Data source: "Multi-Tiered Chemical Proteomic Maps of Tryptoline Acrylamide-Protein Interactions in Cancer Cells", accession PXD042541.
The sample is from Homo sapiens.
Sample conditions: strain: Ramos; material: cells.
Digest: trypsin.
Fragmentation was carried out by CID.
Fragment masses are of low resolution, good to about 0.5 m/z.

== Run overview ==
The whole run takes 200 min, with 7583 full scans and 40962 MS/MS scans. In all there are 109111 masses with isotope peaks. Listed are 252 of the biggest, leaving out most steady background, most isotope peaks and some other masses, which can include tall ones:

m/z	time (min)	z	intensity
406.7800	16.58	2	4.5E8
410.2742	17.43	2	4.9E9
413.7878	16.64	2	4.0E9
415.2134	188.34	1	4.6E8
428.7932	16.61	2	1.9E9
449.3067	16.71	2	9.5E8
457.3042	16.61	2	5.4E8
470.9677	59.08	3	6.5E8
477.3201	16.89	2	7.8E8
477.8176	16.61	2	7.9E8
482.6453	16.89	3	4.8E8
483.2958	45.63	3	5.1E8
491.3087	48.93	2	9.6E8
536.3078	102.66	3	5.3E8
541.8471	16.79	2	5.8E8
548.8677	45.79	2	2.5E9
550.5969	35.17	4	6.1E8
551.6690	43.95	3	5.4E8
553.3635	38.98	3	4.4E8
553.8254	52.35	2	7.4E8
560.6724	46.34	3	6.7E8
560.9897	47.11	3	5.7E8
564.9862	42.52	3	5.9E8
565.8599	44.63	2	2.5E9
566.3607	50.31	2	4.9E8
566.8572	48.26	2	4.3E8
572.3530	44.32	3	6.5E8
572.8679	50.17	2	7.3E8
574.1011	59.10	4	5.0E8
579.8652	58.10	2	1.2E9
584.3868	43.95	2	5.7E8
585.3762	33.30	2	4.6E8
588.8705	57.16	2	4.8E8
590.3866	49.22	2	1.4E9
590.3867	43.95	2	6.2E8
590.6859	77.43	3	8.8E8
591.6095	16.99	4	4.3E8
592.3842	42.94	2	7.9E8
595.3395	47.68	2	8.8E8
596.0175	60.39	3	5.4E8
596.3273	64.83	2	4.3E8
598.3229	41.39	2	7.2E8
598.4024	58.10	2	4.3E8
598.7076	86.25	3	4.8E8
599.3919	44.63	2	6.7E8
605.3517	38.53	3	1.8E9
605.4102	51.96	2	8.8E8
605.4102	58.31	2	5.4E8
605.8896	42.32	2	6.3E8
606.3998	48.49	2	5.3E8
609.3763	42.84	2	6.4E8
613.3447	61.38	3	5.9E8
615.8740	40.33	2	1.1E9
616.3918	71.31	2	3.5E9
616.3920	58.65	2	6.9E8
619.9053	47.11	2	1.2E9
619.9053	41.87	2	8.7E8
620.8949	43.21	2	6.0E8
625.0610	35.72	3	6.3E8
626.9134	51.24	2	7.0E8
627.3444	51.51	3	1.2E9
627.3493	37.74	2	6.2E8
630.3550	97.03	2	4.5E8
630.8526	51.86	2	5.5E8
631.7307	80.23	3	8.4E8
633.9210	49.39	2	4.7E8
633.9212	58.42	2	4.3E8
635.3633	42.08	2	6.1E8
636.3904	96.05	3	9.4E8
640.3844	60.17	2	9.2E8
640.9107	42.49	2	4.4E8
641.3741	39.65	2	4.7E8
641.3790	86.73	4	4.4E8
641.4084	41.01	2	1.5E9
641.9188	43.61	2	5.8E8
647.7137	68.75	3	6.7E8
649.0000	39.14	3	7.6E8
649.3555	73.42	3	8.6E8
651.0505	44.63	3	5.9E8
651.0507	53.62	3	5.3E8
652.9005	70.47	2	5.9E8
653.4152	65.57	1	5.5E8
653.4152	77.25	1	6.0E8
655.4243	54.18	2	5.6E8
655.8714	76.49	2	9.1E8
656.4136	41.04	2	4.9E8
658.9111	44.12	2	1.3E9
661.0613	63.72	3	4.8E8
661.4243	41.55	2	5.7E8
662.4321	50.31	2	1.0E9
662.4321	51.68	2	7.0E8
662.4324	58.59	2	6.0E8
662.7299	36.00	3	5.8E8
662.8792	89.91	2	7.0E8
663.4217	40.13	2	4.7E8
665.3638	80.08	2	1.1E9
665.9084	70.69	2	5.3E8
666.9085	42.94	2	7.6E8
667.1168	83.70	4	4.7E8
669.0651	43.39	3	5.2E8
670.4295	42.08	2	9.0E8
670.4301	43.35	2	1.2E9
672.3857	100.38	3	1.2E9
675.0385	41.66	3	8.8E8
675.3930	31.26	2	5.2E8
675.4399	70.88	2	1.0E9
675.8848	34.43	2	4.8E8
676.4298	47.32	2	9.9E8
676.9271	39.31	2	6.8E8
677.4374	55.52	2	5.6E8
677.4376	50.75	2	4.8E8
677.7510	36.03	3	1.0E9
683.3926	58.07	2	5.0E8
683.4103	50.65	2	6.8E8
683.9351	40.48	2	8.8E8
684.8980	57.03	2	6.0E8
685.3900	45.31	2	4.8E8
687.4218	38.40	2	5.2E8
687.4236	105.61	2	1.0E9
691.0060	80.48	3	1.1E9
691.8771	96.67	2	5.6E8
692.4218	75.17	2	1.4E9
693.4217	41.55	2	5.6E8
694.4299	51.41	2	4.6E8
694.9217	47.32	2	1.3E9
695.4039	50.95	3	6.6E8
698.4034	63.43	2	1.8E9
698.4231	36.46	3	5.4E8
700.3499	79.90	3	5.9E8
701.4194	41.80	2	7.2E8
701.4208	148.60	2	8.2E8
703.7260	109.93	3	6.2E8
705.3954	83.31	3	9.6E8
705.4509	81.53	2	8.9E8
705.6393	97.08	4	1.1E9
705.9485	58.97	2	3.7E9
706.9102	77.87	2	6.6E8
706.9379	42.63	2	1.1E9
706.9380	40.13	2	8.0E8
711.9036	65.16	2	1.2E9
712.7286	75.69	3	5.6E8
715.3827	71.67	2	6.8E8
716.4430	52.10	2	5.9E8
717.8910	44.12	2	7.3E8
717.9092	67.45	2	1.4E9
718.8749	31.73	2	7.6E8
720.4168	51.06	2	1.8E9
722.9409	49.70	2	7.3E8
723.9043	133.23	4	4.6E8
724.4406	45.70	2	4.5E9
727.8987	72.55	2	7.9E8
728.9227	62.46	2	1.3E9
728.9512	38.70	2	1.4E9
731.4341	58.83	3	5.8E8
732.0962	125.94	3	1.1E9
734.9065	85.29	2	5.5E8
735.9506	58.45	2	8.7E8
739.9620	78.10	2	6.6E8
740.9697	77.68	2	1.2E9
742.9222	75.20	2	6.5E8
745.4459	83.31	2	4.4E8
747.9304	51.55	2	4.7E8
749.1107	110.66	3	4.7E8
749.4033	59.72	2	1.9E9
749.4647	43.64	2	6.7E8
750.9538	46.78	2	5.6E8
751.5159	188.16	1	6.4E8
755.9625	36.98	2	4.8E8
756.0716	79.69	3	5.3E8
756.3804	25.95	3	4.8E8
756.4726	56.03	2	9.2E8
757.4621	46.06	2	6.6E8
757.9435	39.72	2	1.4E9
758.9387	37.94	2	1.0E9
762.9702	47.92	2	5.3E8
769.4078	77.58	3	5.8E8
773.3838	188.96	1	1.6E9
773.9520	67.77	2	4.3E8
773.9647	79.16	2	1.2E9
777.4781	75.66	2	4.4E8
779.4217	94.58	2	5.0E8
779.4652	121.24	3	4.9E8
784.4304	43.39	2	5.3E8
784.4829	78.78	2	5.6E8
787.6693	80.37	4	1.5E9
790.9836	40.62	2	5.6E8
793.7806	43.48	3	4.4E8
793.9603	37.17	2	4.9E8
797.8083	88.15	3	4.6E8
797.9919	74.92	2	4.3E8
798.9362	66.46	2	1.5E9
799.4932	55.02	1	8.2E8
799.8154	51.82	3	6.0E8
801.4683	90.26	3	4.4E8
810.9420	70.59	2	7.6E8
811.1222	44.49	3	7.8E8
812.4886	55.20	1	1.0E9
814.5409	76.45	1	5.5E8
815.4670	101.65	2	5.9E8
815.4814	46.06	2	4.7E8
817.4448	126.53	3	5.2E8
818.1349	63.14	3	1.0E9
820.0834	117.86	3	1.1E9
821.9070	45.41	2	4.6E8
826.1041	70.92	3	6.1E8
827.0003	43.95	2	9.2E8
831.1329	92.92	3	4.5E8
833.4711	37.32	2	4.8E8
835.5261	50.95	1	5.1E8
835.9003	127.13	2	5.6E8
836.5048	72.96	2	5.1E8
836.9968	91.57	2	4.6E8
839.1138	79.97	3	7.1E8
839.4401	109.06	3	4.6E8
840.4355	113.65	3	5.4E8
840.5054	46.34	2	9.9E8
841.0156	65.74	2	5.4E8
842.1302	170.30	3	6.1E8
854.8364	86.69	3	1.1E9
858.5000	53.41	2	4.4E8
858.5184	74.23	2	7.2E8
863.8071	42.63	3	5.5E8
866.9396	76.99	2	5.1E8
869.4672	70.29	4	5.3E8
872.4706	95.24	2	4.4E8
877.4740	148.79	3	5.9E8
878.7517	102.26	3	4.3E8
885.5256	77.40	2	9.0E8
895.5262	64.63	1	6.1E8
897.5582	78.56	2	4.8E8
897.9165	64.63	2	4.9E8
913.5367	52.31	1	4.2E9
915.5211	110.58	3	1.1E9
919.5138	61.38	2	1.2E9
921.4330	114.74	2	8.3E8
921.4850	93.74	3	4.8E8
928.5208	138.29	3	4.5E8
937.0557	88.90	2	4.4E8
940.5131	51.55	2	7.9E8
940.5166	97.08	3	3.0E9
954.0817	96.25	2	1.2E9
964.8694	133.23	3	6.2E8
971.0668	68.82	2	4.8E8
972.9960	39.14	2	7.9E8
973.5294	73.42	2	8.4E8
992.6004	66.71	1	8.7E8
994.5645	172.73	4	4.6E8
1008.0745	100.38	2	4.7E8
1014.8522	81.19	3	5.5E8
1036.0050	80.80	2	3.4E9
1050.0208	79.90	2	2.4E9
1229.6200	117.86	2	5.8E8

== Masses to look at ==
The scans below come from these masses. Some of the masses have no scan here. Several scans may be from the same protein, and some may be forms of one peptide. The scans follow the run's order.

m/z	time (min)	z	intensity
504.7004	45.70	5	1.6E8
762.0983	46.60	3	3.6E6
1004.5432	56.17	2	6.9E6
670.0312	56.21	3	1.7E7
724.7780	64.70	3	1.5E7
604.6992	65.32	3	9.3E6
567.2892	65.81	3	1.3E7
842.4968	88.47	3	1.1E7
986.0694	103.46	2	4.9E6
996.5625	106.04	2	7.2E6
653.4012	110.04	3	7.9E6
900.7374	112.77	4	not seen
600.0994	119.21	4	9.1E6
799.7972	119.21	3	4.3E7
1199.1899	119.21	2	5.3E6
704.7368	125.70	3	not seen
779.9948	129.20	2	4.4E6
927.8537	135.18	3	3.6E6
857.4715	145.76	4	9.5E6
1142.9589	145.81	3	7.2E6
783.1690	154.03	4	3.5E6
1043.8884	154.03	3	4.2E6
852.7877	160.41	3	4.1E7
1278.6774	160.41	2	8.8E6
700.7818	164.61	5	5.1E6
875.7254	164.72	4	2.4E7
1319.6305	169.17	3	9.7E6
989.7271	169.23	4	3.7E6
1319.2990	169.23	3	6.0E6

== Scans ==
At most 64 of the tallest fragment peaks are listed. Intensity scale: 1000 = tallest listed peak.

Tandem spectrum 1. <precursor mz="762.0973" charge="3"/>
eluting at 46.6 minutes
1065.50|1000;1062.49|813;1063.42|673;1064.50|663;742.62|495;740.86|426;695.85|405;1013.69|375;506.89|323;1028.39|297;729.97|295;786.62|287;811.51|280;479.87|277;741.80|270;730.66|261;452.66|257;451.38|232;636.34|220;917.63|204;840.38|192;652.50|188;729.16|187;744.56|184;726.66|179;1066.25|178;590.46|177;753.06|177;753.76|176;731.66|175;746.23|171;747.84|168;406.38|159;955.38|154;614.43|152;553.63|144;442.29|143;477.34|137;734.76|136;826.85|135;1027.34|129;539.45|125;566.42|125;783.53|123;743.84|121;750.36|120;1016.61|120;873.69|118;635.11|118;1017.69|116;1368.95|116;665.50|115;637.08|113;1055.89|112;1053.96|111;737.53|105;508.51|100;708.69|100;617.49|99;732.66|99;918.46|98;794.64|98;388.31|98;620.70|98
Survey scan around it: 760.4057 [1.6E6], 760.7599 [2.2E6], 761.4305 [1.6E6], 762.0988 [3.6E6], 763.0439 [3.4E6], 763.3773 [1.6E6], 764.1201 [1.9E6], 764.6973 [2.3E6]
Candidate: (+304.21)-AYLMTEGSDEK(+304.21)K(+304.21) (0.90)
Protein: Mitofusin-1 (MFN1, Q8IWA4)
Annotation:
* 451.38 = y1
* 506.89 = y3 2+ or b6 2+
* 539.45 = b2
* 652.50 = b3
* 742.62 = y8-H2O 2+
* 783.53 = b4
* 873.69 = y10 2+
* 917.63 = b11 2+
* 955.38 = y11 2+
* 1013.69 = b6

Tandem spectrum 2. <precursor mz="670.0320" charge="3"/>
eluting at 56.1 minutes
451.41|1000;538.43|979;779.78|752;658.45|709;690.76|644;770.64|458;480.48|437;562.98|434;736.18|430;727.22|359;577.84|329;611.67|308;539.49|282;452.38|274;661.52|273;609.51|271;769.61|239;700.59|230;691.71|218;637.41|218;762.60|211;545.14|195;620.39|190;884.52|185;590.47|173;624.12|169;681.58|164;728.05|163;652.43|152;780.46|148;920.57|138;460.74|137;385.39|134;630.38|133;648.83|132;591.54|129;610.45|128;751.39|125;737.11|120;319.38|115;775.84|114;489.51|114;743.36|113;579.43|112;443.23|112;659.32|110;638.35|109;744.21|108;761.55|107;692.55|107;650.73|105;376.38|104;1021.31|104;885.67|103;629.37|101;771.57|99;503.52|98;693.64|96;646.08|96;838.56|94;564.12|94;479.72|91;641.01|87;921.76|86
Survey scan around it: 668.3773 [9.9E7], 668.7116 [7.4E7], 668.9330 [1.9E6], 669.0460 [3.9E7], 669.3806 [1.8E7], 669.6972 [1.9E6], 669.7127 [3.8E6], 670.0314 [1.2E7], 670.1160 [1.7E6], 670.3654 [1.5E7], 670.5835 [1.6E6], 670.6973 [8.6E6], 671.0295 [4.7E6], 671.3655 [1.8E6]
Candidate: (+304.21)-TLAATGTGFDC(+57.02)ASK(+304.21) (0.99)
Protein: Ornithine decarboxylase (ODC1, P11926)
Annotation:
* 451.41 = y1
* 452.38 = y1 isotope
* 480.48 = b8-H2O 2+
* 489.51 = b8 2+
* 538.43 = y2
* 539.49 = y2 isotope
* 545.14 = y7 2+
* 562.98 = b9 2+
* 590.47 = b3
* 609.51 = y3
* 610.45 = y3 isotope
* 611.67 = b10-H2O 2+
* 620.39 = b10 2+
* 624.12 = y9 2+
* 661.52 = b4
* 700.59 = b11 2+
* 727.22 = b12-H2O 2+
* 736.18 = b12 2+
* 762.60 = b5
* 769.61 = y4
* 770.64 = b13-H2O 2+
* 779.78 = b13 2+
* 884.52 = y5
* 885.67 = y5 isotope
* 920.57 = b7
* 921.76 = b7 isotope

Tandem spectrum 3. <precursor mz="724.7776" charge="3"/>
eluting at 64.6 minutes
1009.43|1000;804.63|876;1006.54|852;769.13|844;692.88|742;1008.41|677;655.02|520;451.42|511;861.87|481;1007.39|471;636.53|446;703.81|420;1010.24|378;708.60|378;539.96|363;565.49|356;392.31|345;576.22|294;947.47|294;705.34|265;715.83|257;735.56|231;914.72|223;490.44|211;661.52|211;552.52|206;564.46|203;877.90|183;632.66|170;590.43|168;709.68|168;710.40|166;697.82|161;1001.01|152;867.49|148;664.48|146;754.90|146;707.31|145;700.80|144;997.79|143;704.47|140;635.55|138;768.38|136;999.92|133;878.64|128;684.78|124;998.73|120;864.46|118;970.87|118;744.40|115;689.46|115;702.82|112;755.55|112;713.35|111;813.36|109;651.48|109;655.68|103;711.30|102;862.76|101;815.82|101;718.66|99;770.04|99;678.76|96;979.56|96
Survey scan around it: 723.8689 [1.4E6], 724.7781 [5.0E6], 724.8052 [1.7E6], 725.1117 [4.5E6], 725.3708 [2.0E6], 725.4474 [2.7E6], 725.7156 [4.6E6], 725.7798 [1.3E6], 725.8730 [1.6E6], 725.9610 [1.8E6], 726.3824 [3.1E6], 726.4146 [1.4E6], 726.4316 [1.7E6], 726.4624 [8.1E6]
Candidate: (+304.21)-IK(+304.21)EVTEEVANK(+304.21) (0.99)
Protein: Mitofusin-1 (MFN1, Q8IWA4)
Annotation:
* 451.42 = y1
* 490.44 = b3 2+
* 539.96 = b4 2+
* 565.49 = y2
* 590.43 = b5 2+
* 636.53 = y3
* 655.02 = b6 2+
* 735.56 = y4
* 769.13 = b8 2+
* 804.63 = b9 2+
* 861.87 = b10 2+
* 864.46 = y5

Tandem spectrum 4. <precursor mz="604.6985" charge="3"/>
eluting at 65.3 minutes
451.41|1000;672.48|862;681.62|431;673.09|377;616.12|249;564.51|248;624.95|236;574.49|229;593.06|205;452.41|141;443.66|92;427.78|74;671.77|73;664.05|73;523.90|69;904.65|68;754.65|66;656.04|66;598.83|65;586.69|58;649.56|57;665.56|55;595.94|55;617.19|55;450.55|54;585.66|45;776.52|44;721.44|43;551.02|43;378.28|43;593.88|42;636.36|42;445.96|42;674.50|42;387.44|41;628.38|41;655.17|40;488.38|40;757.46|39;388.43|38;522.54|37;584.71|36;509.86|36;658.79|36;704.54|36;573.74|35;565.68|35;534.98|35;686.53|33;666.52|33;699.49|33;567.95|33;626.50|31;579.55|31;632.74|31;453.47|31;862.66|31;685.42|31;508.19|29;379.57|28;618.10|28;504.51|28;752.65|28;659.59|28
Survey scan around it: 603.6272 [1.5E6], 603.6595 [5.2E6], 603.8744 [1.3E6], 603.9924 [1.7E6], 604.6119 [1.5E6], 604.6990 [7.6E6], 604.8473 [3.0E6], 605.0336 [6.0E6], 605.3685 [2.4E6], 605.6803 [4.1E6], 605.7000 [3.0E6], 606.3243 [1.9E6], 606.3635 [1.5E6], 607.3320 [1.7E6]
Candidate: (+304.21)-AQLSSLNETIK(+304.21) (0.99)
Protein: Spatacsin (SPG11, Q96JI7)
Annotation:
* 451.41 = y1
* 452.41 = y1 isotope
* 564.51 = y2
* 565.68 = y2 isotope
* 574.49 = b8 2+
* 616.12 = b9-H2O 2+
* 624.95 = b9 2+
* 665.56 = y3
* 672.48 = b10-H2O 2+
* 681.62 = b10 2+
* 686.53 = b4-H2O
* 704.54 = b4
* 904.65 = b6

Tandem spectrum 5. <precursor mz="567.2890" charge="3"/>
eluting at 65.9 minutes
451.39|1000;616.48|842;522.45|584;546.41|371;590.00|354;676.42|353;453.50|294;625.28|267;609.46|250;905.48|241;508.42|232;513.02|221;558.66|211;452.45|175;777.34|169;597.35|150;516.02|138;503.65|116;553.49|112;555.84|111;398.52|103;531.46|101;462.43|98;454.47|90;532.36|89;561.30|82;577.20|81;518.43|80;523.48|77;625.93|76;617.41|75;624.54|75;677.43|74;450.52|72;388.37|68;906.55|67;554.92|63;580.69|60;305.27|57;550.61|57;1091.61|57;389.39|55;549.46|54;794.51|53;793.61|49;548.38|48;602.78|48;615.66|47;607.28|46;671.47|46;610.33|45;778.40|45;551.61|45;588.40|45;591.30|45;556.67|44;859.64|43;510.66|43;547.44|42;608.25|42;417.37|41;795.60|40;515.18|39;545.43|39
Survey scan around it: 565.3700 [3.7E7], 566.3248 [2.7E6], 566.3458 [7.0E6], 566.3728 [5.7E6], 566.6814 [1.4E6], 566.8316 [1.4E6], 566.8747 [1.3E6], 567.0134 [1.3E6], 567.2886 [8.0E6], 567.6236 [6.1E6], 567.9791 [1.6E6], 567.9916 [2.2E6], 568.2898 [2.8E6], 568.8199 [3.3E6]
Candidate: unknown

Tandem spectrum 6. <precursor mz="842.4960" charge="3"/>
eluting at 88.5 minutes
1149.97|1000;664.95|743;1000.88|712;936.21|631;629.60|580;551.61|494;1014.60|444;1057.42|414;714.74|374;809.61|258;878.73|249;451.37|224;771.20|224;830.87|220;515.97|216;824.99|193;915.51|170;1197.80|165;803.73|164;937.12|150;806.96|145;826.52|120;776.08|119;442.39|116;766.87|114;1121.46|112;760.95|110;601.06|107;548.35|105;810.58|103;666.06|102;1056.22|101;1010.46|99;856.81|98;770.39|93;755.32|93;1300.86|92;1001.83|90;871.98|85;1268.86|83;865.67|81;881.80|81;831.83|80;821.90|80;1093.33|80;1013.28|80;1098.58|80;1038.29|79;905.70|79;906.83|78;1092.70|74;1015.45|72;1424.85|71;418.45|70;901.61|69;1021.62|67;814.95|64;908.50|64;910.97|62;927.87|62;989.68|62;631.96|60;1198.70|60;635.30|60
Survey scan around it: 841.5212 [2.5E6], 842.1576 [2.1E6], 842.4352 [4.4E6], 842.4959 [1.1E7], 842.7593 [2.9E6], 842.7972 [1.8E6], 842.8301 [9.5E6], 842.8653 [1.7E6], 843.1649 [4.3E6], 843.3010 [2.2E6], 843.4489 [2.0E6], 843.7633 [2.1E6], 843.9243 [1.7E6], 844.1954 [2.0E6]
Candidate: VQGGALEDSQLVAGVAFK(+304.21)K(+304.21) (0.99)
Protein: T-complex protein 1 subunit eta (CCT7, Q99832)
Annotation:
* 442.39 = y2 2+
* 451.37 = y1
* 515.97 = y3 2+
* 551.61 = y4 2+
* 601.06 = y5 2+
* 629.60 = y6 2+
* 664.95 = y7 2+
* 714.74 = y8 2+
* 766.87 = y17 3+
* 770.39 = b8
* 771.20 = y9 2+
* 809.61 = y18 3+
* 821.90 = b17 2+
* 865.67 = y2-H2O
* 878.73 = y11 2+
* 936.21 = y12 2+
* 1000.88 = y13 2+
* 1038.29 = b18 2+
* 1057.42 = y14 2+
* 1092.70 = y15 2+
* 1098.58 = b11
* 1121.46 = y16 2+
* 1149.97 = y17 2+
* 1197.80 = b12
* 1198.70 = b12 isotope
* 1424.85 = b15

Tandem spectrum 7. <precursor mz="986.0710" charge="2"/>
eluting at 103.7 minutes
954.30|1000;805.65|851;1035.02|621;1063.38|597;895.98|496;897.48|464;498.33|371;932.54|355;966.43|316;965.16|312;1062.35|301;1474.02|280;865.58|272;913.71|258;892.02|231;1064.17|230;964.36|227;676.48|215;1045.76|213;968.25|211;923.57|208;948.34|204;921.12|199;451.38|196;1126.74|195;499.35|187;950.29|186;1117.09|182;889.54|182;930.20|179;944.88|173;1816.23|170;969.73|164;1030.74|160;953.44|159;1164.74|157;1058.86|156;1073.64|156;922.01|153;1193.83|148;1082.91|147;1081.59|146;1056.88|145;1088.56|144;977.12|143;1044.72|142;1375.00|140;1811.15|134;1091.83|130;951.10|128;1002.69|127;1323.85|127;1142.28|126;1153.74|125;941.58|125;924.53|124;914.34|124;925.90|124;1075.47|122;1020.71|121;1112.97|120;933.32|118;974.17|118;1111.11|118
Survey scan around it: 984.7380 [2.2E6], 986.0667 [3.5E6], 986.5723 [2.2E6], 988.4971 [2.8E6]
Candidate: unidentified

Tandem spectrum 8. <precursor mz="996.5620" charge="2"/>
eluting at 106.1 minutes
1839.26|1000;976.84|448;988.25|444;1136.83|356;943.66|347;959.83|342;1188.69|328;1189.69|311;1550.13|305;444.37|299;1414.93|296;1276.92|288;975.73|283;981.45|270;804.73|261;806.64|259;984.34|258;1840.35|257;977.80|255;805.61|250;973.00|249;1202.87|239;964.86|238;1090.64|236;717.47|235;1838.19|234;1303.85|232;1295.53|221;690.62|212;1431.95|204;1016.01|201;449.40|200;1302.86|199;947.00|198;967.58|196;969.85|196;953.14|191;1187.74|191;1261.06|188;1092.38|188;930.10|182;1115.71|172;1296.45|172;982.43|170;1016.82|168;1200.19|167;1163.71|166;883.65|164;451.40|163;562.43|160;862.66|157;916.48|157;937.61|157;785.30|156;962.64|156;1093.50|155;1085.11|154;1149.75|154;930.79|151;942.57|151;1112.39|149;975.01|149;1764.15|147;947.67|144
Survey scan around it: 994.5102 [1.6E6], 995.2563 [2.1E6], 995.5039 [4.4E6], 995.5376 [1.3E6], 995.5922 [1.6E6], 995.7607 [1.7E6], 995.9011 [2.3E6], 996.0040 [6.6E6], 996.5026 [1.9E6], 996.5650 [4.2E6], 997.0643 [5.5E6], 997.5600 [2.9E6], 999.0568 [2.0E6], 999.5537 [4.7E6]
Candidate: (+304.21)-GSIQTSVNALSADVLGR (0.35); or something unlisted (0.65)
Protein: T-complex protein 1 subunit eta (CCT7, Q99832), if the peptide is right
Annotation:
* 444.37 = y4
* 449.40 = b2
* 451.40 = y9 2+
* 562.43 = b3
* 690.62 = b4
* 717.47 = y7
* 883.65 = y9-H2O
* 1302.86 = y13

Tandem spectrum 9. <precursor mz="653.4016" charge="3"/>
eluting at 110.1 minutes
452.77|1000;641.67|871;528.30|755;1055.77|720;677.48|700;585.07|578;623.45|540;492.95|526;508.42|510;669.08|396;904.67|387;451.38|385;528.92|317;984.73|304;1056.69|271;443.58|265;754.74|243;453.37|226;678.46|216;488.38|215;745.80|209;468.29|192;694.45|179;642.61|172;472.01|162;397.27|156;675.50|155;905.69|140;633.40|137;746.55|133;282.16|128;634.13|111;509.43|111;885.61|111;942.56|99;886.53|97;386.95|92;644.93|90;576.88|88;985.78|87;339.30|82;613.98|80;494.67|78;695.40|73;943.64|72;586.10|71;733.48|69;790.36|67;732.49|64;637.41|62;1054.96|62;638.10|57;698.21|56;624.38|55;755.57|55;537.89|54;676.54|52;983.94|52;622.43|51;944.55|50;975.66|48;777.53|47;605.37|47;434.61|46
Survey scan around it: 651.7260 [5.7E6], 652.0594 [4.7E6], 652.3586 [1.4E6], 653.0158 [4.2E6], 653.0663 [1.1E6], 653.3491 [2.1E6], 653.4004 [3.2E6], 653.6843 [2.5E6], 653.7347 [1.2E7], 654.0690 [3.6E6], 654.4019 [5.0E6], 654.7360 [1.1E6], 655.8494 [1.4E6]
Candidate: (+304.21)-DPPTNIIIIPEK(+304.21) (0.99)
Protein: RPA-related protein RADX (RADX, Q6NSI4)
Annotation:
* 339.30 = y3 2+
* 451.38 = y1
* 472.01 = b6 2+
* 528.30 = b7 2+
* 585.07 = b8 2+
* 622.43 = y8 2+
* 641.67 = b9 2+
* 677.48 = y3
* 678.46 = y3 isotope
* 754.74 = b11 2+
* 790.36 = y4
* 885.61 = y5-H2O
* 942.56 = b6
* 943.64 = b6 isotope
* 1055.77 = b7
* 1056.69 = b7 isotope

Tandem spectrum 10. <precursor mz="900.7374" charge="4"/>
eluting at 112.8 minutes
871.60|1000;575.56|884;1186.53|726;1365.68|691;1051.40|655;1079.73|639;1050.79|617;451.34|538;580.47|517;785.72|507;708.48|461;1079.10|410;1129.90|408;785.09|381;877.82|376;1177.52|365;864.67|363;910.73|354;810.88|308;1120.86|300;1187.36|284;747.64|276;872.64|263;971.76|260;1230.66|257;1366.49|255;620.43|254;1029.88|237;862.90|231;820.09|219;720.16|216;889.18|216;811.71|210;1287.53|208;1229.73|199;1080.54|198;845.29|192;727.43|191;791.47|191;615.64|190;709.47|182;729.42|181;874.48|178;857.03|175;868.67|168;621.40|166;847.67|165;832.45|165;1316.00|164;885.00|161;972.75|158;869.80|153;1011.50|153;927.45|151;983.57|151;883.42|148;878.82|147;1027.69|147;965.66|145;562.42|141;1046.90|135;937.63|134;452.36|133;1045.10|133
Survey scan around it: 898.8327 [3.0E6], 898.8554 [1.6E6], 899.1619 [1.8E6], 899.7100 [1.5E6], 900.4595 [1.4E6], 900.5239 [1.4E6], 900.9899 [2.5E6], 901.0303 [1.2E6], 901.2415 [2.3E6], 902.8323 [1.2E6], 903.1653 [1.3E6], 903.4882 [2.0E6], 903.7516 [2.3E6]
Candidate: (+304.21)-DTVPK(+304.21)PPLYC(+57.02)YDVTISDGVYQEK(+304.21) (0.99)
Protein: RPA-related protein RADX (RADX, Q6NSI4)
Annotation:
* 451.34 = y1
* 452.36 = y1 isotope
* 562.42 = y2-H2O
* 575.56 = b5 2+
* 580.47 = y2
* 620.43 = b3
* 708.48 = y3
* 709.47 = y3 isotope
* 810.88 = b9 2+
* 871.60 = y4
* 872.64 = y4 isotope
* 1027.69 = y6
* 1029.88 = b12 2+
* 1079.10 = b13 2+
* 1129.90 = b14 2+
* 1186.53 = b15 2+
* 1229.73 = y8 or b16 2+
* 1287.53 = b17 2+
* 1316.00 = b18 2+
* 1365.68 = b19 2+

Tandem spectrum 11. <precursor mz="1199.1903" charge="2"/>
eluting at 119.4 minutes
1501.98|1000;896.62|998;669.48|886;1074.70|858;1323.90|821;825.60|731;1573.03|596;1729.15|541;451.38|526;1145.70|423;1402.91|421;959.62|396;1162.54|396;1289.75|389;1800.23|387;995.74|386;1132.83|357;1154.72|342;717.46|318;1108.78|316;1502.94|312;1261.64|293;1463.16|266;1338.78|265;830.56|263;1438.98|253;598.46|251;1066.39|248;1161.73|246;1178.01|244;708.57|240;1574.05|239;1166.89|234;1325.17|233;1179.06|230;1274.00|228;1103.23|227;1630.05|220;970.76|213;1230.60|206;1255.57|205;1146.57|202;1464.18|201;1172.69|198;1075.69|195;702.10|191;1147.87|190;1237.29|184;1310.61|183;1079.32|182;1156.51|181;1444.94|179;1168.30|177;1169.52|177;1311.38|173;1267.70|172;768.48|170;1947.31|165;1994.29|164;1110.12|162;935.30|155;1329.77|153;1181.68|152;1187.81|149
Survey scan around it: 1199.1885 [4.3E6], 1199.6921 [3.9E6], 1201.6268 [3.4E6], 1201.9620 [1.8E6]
Candidate: (+304.21)-VQGGALEDSQLVAGVAFK(+304.21) (0.99)
Protein: T-complex protein 1 subunit eta (CCT7, Q99832)
Annotation:
* 451.38 = y1
* 598.46 = y2
* 669.48 = y3
* 717.46 = b5
* 768.48 = y4
* 825.60 = y5
* 830.56 = b6
* 896.62 = y6
* 959.62 = b7
* 995.74 = y7
* 1074.70 = b8
* 1075.69 = b8 isotope
* 1108.78 = y8
* 1161.73 = b9
* 1289.75 = b10
* 1323.90 = y10
* 1402.91 = b11
* 1438.98 = y11
* 1501.98 = b12
* 1502.94 = b12 isotope
* 1573.03 = b13
* 1574.05 = b13 isotope
* 1630.05 = b14
* 1729.15 = b15
* 1994.29 = y17

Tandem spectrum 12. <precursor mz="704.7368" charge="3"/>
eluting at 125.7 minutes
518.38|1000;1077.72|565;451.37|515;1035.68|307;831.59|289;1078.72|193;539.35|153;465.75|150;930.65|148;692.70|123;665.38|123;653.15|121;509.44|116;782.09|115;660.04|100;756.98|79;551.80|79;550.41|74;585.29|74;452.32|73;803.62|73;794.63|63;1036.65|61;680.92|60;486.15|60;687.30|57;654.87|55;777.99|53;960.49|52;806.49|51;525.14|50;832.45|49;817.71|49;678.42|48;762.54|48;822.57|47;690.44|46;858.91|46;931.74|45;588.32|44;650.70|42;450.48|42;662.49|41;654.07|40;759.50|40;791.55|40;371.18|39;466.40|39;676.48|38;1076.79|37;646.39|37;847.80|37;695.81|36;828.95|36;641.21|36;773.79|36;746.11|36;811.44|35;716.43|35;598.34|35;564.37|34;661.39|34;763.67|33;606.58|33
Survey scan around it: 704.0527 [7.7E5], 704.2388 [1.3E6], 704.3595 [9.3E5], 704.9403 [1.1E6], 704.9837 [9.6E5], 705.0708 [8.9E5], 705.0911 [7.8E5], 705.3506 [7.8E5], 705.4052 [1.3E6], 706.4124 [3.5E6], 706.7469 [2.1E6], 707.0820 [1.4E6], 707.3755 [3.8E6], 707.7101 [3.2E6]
Candidate: (+304.21)-LLDIGGGFPGSEDVK(+304.21) (0.99)
Protein: Ornithine decarboxylase (ODC1, P11926)
Annotation:
* 451.37 = y1
* 452.32 = y1 isotope
* 465.75 = b7 2+
* 509.44 = y7-H2O 2+
* 518.38 = y7 2+
* 539.35 = b8 2+
* 550.41 = y2
* 646.39 = b3
* 660.04 = b11 2+
* 665.38 = y3
* 759.50 = b4
* 782.09 = b13 2+
* 791.55 = y13 2+
* 794.63 = y4
* 831.59 = b14 2+
* 930.65 = b7
* 931.74 = b7 isotope
* 1035.68 = y7
* 1036.65 = y7 isotope
* 1077.72 = b8
* 1078.72 = b8 isotope

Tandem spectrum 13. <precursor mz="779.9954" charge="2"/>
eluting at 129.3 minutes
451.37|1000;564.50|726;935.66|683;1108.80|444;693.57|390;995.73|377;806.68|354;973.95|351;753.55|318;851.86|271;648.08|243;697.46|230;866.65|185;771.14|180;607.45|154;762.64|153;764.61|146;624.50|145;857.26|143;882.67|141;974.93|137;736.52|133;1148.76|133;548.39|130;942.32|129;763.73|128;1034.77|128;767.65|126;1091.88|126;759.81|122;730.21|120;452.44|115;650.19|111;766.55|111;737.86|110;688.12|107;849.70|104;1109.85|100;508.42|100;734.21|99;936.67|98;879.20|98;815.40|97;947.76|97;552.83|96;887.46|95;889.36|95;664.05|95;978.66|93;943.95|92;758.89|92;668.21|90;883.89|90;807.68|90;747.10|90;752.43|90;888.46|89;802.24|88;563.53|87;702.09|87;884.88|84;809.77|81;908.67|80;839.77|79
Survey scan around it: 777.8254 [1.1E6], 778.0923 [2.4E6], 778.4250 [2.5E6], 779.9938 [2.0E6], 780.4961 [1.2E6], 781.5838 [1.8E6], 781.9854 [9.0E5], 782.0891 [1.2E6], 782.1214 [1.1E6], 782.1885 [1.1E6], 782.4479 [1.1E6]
Candidate: IALLNVELELK(+304.21) (0.99)
Protein: T-complex protein 1 subunit eta (CCT7, Q99832)
Annotation:
* 451.37 = y1
* 452.44 = y1 isotope
* 508.42 = b5-NH3
* 564.50 = y2
* 607.45 = b6-NH3
* 624.50 = b6
* 688.12 = y9 2+
* 693.57 = y3
* 736.52 = b7-NH3
* 753.55 = b7
* 771.14 = precursor-H2O 2+
* 806.68 = y4
* 807.68 = y4 isotope
* 866.65 = b8
* 935.66 = y5
* 936.67 = y5 isotope
* 978.66 = b9-NH3
* 995.73 = b9
* 1034.77 = y6
* 1108.80 = b10
* 1109.85 = b10 isotope
* 1148.76 = y7

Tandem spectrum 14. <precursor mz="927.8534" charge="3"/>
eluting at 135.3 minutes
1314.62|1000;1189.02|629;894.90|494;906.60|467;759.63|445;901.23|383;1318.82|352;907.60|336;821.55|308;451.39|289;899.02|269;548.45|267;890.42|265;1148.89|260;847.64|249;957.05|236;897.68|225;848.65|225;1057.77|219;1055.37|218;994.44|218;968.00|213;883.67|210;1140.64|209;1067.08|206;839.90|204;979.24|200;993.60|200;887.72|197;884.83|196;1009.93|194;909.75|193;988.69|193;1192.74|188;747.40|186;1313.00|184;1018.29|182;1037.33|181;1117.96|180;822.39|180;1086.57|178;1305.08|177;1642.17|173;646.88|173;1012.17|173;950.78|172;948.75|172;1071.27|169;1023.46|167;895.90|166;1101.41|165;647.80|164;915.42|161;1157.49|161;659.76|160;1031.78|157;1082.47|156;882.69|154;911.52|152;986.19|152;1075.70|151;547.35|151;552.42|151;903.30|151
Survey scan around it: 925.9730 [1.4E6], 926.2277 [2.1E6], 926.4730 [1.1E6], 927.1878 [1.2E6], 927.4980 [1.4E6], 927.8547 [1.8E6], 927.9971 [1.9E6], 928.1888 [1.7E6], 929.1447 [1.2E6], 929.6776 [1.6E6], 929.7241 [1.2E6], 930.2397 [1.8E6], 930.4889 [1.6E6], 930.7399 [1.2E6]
Candidate: (+304.21)-TPEDFVFPLLPNEELREK(+304.21) (0.75); or something unlisted (0.25)
Protein: E3 ubiquitin-protein ligase ARIH2 (ARIH2, O95376), if the peptide is right
Annotation:
* 451.39 = y1
* 747.40 = b4
* 821.55 = y11 2+
* 894.90 = y12 2+
* 993.60 = b6
* 1018.29 = y14 2+
* 1023.46 = b15 2+
* 1075.70 = y15 2+
* 1140.64 = b7
* 1189.02 = y17 2+
* 1318.82 = y8
* 1642.17 = y11

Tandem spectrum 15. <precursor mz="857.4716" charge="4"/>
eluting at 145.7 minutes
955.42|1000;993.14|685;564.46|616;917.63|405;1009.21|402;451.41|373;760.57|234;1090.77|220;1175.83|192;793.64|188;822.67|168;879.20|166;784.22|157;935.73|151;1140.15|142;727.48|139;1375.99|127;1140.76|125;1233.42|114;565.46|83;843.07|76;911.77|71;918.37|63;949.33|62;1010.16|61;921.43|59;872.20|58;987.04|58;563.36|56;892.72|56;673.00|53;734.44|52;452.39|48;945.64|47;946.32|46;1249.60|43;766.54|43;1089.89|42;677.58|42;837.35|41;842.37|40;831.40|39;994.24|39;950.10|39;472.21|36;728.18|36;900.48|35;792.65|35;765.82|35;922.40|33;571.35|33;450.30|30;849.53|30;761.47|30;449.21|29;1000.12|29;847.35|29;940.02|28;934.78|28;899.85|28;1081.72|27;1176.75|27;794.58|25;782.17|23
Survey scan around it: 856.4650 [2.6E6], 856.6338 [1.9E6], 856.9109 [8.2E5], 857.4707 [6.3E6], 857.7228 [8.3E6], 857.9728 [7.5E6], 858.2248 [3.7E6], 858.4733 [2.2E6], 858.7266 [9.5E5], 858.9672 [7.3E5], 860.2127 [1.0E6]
Candidate: (+304.21)-INEVSSSDDK(+304.21)DAFYVADLGDILK(+304.21) (0.99)
Protein: Ornithine decarboxylase (ODC1, P11926)
Annotation:
* 451.41 = y1
* 452.39 = y1 isotope
* 564.46 = y2
* 565.46 = y2 isotope
* 677.58 = y3
* 760.57 = b4
* 761.47 = b4 isotope
* 792.65 = y4
* 849.53 = y5
* 934.78 = b6
* 935.73 = b12 2+
* 945.64 = y6-NH3
* 1009.21 = b13 2+
* 1090.77 = b14 2+
* 1140.15 = b15 2+
* 1175.83 = b16 2+
* 1233.42 = b17 2+
* 1375.99 = b20 2+

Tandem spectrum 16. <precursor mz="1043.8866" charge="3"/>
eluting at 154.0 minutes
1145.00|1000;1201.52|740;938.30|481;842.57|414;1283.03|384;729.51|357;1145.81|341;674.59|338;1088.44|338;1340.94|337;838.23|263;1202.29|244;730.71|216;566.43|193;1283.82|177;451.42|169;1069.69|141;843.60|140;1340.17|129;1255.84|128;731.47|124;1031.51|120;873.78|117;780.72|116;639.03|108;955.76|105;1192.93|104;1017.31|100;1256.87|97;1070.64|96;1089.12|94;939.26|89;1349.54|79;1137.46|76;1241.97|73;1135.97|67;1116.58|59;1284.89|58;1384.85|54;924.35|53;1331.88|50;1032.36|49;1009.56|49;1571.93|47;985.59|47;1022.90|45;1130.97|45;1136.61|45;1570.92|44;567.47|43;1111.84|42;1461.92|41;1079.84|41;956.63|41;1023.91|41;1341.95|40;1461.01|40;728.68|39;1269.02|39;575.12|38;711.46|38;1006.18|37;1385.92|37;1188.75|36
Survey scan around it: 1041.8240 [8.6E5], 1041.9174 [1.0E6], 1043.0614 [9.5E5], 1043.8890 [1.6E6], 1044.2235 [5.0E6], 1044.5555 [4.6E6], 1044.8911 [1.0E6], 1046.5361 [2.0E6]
Candidate: (+304.21)-VHTVEDYQAIVDAEWNILYDK(+304.21) (0.99)
Protein: T-complex protein 1 subunit eta (CCT7, Q99832)
Annotation:
* 451.42 = y1
* 566.43 = y2
* 567.47 = y2 isotope
* 575.12 = b7 2+
* 639.03 = b8 2+
* 674.59 = b9 2+
* 711.46 = y3-H2O
* 728.68 = y9 2+
* 729.51 = y3
* 730.71 = y3 isotope
* 780.72 = b11 2+
* 838.23 = b12 2+
* 842.57 = y4
* 843.60 = y4 isotope
* 873.78 = b13 2+
* 938.30 = b14 2+
* 955.76 = y5
* 956.63 = y5 isotope
* 985.59 = b6
* 1031.51 = b15 2+
* 1069.69 = y6
* 1070.64 = y6 isotope
* 1088.44 = b16 2+
* 1145.00 = b17 2+
* 1201.52 = b18 2+
* 1255.84 = y7
* 1256.87 = y7 isotope
* 1283.03 = b19 2+
* 1340.17 = b20 2+
* 1384.85 = y8
* 1385.92 = y8 isotope
* 1570.92 = y10
* 1571.93 = y10 isotope

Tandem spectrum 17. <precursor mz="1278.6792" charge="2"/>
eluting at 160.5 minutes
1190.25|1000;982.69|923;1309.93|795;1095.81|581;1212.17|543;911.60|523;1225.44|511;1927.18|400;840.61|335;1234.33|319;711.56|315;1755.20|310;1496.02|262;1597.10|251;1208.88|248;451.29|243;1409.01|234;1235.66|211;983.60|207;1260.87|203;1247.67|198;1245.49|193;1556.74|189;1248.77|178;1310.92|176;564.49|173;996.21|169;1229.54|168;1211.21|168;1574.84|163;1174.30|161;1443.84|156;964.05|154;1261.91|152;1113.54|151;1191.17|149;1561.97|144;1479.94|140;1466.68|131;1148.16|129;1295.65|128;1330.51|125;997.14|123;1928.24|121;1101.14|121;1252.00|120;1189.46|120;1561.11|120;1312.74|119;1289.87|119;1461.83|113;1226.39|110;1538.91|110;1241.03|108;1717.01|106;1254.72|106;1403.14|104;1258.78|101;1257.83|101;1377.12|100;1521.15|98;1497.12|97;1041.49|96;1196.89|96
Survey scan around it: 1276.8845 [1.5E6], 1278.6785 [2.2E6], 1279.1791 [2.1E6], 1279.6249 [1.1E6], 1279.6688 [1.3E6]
Candidate: SQDAEVGDGTTSVTLLAAEFLK(+304.21) (0.99)
Protein: T-complex protein 1 subunit eta (CCT7, Q99832)
Annotation:
* 451.29 = y1
* 564.49 = y2
* 711.56 = y3
* 840.61 = y4
* 911.60 = y5
* 982.69 = y6
* 983.60 = y6 isotope
* 1095.81 = y7
* 1208.88 = y8
* 1247.67 = b13
* 1248.77 = b13 isotope
* 1309.93 = y9
* 1310.92 = y9 isotope
* 1409.01 = y10
* 1443.84 = b15-H2O
* 1461.83 = b15
* 1496.02 = y11
* 1497.12 = y11 isotope
* 1574.84 = b16
* 1597.10 = y12
* 1717.01 = b18
* 1755.20 = y14
* 1927.18 = y16
* 1928.24 = y16 isotope

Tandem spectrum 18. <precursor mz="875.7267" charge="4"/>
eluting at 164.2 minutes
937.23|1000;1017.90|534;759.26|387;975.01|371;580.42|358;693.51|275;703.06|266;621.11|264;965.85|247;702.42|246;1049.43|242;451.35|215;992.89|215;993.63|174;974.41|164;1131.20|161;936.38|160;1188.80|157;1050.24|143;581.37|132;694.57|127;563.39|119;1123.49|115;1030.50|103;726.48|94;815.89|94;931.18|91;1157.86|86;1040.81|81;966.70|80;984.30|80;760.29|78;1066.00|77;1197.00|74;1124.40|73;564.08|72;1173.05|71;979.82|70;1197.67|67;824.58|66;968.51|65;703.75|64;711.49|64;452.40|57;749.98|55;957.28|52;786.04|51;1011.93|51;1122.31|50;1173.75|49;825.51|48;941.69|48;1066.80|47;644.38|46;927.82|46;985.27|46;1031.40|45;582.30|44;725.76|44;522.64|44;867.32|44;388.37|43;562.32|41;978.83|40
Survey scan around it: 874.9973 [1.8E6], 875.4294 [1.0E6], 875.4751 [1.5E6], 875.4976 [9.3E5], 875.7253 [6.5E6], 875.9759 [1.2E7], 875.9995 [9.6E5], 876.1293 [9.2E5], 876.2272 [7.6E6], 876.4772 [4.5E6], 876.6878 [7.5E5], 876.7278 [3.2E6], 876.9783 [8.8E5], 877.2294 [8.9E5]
Candidate: VHTVEDYQAIVDAEWNILYDK(+304.21)LEK(+304.21) (0.99)
Protein: T-complex protein 1 subunit eta (CCT7, Q99832)
Annotation:
* 451.35 = y1
* 452.40 = y1 isotope
* 562.32 = y2-H2O
* 563.39 = y2-NH3 or y4 2+
* 580.42 = y2
* 581.37 = y2 isotope
* 621.11 = y5 2+
* 693.51 = y3
* 694.57 = y3 isotope
* 702.42 = y6 2+
* 759.26 = y7 2+
* 786.04 = b14 2+
* 815.89 = y8 2+
* 936.38 = b16 2+
* 965.85 = y10 2+
* 974.41 = b22 3+
* 992.89 = b17 2+
* 1123.49 = y13 2+

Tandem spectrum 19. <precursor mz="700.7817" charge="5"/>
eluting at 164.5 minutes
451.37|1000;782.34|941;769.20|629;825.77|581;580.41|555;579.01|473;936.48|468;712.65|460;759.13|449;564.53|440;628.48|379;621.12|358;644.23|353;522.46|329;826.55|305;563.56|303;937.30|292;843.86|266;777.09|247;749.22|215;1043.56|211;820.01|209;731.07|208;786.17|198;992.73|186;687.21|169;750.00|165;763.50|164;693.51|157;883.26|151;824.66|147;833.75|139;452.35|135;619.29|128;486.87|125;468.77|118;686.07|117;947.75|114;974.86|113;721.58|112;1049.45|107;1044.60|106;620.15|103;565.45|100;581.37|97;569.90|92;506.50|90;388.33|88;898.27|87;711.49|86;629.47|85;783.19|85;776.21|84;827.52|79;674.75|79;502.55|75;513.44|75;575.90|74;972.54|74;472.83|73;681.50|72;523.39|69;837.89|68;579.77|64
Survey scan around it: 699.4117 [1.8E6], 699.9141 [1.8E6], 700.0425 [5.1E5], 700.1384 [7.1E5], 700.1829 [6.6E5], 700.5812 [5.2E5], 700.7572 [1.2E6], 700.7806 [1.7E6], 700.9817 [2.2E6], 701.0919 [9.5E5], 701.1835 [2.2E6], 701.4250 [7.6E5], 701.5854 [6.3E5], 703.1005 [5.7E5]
Same neutral mass as scan 18, in a different charge state and at about the same time. Shared peaks include that scan's b14 2+, b17 2+, y1, y2, y3, y5 2+ and y7 2+.
Candidate: VHTVEDYQAIVDAEWNILYDK(+304.21)LEK(+304.21) (0.99)
Protein: T-complex protein 1 subunit eta (CCT7, Q99832)
Annotation:
* 451.37 = y1
* 452.35 = y1 isotope
* 486.87 = b8 2+
* 522.46 = b9 2+
* 563.56 = y4 2+
* 579.01 = b10 2+
* 580.41 = y2
* 581.37 = y2 isotope
* 621.12 = y5 2+
* 628.48 = b11 2+
* 681.50 = b6
* 686.07 = b12 2+
* 693.51 = y3
* 721.58 = b13 2+
* 759.13 = y7 2+
* 777.09 = b14-H2O 2+
* 782.34 = y14 3+
* 786.17 = b14 2+
* 820.01 = y15 3+
* 843.86 = y16 3+
* 972.54 = b8
* 992.73 = b17 2+
* 1043.56 = b9
* 1044.60 = b9 isotope

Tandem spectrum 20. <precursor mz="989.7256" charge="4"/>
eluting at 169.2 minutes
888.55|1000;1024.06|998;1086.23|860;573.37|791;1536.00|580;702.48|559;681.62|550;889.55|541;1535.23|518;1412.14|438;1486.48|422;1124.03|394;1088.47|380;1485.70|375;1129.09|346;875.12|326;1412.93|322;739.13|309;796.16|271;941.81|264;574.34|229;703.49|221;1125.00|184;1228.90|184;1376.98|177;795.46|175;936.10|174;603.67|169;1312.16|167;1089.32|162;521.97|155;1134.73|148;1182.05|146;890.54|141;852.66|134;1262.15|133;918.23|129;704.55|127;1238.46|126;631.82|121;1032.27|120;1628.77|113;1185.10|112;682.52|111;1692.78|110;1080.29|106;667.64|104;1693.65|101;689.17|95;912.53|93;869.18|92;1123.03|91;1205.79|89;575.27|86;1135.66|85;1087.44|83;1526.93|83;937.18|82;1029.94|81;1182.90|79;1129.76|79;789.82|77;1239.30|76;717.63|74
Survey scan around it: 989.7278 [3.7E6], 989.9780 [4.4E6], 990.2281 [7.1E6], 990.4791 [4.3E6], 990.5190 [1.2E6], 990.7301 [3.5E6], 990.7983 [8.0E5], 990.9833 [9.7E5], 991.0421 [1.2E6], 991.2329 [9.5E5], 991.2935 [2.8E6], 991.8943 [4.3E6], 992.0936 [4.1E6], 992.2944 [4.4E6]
Candidate: (+304.21)-HAQGGTWYGVDINNEDIADNFEAFVWEPAMVR (0.90)
Protein: T-complex protein 1 subunit eta (CCT7, Q99832)
Annotation:
* 521.97 = b7 2+
* 573.37 = y5
* 574.34 = y5 isotope
* 603.67 = b8 2+ or y10 2+
* 631.82 = b9 2+
* 681.62 = b10 2+
* 702.48 = y6
* 703.49 = y6 isotope
* 739.13 = b11 2+
* 795.46 = b12 2+
* 852.66 = b13 2+
* 888.55 = y7
* 889.55 = y7 isotope
* 1088.47 = b17 2+
* 1124.03 = b18 2+
* 1134.73 = y9
* 1135.66 = y9 isotope
* 1205.79 = y10 or b8
* 1238.46 = b20 2+
* 1412.14 = b23 2+
* 1692.78 = y14-H2O or b27 2+

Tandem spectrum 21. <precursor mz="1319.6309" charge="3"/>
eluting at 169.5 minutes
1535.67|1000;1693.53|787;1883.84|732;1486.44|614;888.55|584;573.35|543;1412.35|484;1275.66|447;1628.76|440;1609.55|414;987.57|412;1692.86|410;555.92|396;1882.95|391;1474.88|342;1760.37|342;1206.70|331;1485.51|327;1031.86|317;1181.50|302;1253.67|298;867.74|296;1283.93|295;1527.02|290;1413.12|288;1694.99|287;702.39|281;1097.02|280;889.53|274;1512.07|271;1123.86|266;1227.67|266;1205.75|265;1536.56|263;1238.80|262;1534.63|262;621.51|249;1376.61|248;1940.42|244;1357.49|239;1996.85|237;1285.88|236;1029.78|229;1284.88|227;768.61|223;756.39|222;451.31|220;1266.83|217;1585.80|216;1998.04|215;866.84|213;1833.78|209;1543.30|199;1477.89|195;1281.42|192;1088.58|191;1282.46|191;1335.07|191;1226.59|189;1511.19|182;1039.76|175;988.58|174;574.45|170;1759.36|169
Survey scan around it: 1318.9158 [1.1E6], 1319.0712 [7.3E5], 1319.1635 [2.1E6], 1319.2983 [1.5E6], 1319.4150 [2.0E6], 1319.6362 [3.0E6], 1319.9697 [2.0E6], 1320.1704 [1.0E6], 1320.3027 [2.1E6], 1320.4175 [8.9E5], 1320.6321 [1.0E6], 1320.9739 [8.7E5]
Candidate: (+304.21)-HAQGGTWYGVDINN(+0.98)EDIADNFEAFVWEPAMVR (0.30); or (+304.21)-HAQ(+0.98)GGTWYGVDINNEDIADNFEAFVWEPAMVR (0.30); or (+304.21)-HAQGGTWYGVDIN(+0.98)NEDIADNFEAFVWEPAMVR (0.25); or something unlisted (0.15)
Protein: T-complex protein 1 subunit eta (CCT7, Q99832)
Annotation for the first candidate:
* 573.35 = y5
* 574.45 = y5 isotope
* 702.39 = y6
* 888.55 = y7
* 889.53 = y7 isotope
* 987.57 = y8
* 988.58 = y8 isotope
* 1031.86 = b16 2+
* 1088.58 = b17 2+
* 1181.50 = b19 2+
* 1205.75 = y10 or b8
* 1238.80 = b20 2+
* 1376.61 = y24 2+ or b22 2+
* 1412.35 = b23 2+
* 1485.51 = b24 2+
* 1535.67 = b25 2+
* 1692.86 = b27 2+
* 1882.95 = b31-H2O 2+

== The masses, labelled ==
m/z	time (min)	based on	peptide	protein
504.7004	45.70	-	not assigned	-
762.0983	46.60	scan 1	(+304.21)-AYLMTEGSDEK(+304.21)K(+304.21)	MFN1
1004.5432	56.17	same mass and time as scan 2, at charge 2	(+304.21)-TLAATGTGFDC(+57.02)ASK(+304.21)	ODC1
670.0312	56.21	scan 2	(+304.21)-TLAATGTGFDC(+57.02)ASK(+304.21)	ODC1
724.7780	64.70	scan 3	(+304.21)-IK(+304.21)EVTEEVANK(+304.21)	MFN1
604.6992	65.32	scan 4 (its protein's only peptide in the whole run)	(+304.21)-AQLSSLNETIK(+304.21)	SPG11 (rests on one peptide)
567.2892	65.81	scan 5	not assigned	-
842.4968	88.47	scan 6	VQGGALEDSQLVAGVAFK(+304.21)K(+304.21)	CCT7
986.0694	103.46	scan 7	not assigned	-
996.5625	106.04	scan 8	(+304.21)-GSIQTSVNALSADVLGR (only a guess)	CCT7, if the peptide is right
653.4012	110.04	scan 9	(+304.21)-DPPTNIIIIPEK(+304.21)	RADX
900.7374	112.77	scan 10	(+304.21)-DTVPK(+304.21)PPLYC(+57.02)YDVTISDGVYQEK(+304.21)	RADX
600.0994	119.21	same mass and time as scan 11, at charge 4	(+304.21)-VQGGALEDSQLVAGVAFK(+304.21)	CCT7
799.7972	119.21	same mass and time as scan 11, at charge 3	(+304.21)-VQGGALEDSQLVAGVAFK(+304.21)	CCT7
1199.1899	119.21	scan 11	(+304.21)-VQGGALEDSQLVAGVAFK(+304.21)	CCT7
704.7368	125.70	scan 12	(+304.21)-LLDIGGGFPGSEDVK(+304.21)	ODC1
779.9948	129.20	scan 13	IALLNVELELK(+304.21)	CCT7
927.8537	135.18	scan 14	(+304.21)-TPEDFVFPLLPNEELREK(+304.21) (uncertain)	ARIH2, if the peptide is right
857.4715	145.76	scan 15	(+304.21)-INEVSSSDDK(+304.21)DAFYVADLGDILK(+304.21)	ODC1
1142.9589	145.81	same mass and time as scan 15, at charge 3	(+304.21)-INEVSSSDDK(+304.21)DAFYVADLGDILK(+304.21)	ODC1
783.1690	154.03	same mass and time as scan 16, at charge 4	(+304.21)-VHTVEDYQAIVDAEWNILYDK(+304.21)	CCT7
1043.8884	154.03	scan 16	(+304.21)-VHTVEDYQAIVDAEWNILYDK(+304.21)	CCT7
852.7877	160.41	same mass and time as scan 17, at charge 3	SQDAEVGDGTTSVTLLAAEFLK(+304.21)	CCT7
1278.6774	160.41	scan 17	SQDAEVGDGTTSVTLLAAEFLK(+304.21)	CCT7
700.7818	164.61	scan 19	VHTVEDYQAIVDAEWNILYDK(+304.21)LEK(+304.21)	CCT7
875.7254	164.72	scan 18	VHTVEDYQAIVDAEWNILYDK(+304.21)LEK(+304.21)	CCT7
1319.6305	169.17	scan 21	(+304.21)-HAQGGTWYGVDINN(+0.98)EDIADNFEAFVWEPAMVR (site uncertain)	CCT7
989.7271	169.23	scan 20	(+304.21)-HAQGGTWYGVDINNEDIADNFEAFVWEPAMVR	CCT7
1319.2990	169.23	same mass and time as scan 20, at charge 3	(+304.21)-HAQGGTWYGVDINNEDIADNFEAFVWEPAMVR	CCT7

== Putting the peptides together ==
- Scans 1 and 3: 2 peptides of Mitofusin-1 (MFN1, Q8IWA4). These scans cover residues 123-134 and 398-408 of its 741 residues.
- Scans 2, 12 and 15: 3 peptides of Ornithine decarboxylase (ODC1, P11926). These scans cover residues 28-50, 79-92 and 231-245 of its 461 residues.
- Scans 6, 11, 13, 16, 17, 18, 19, 20 and 21: 7 peptides of T-complex protein 1 subunit eta (CCT7, Q99832). These scans cover residues 85-106, 200-218, 237-247, 257-280 and 468-499 of its 543 residues. Scan 8 may belong here too.
- Scans 9 and 10: 2 peptides of RPA-related protein RADX (RADX, Q6NSI4). These scans cover residues 85-107 and 334-345 of its 855 residues.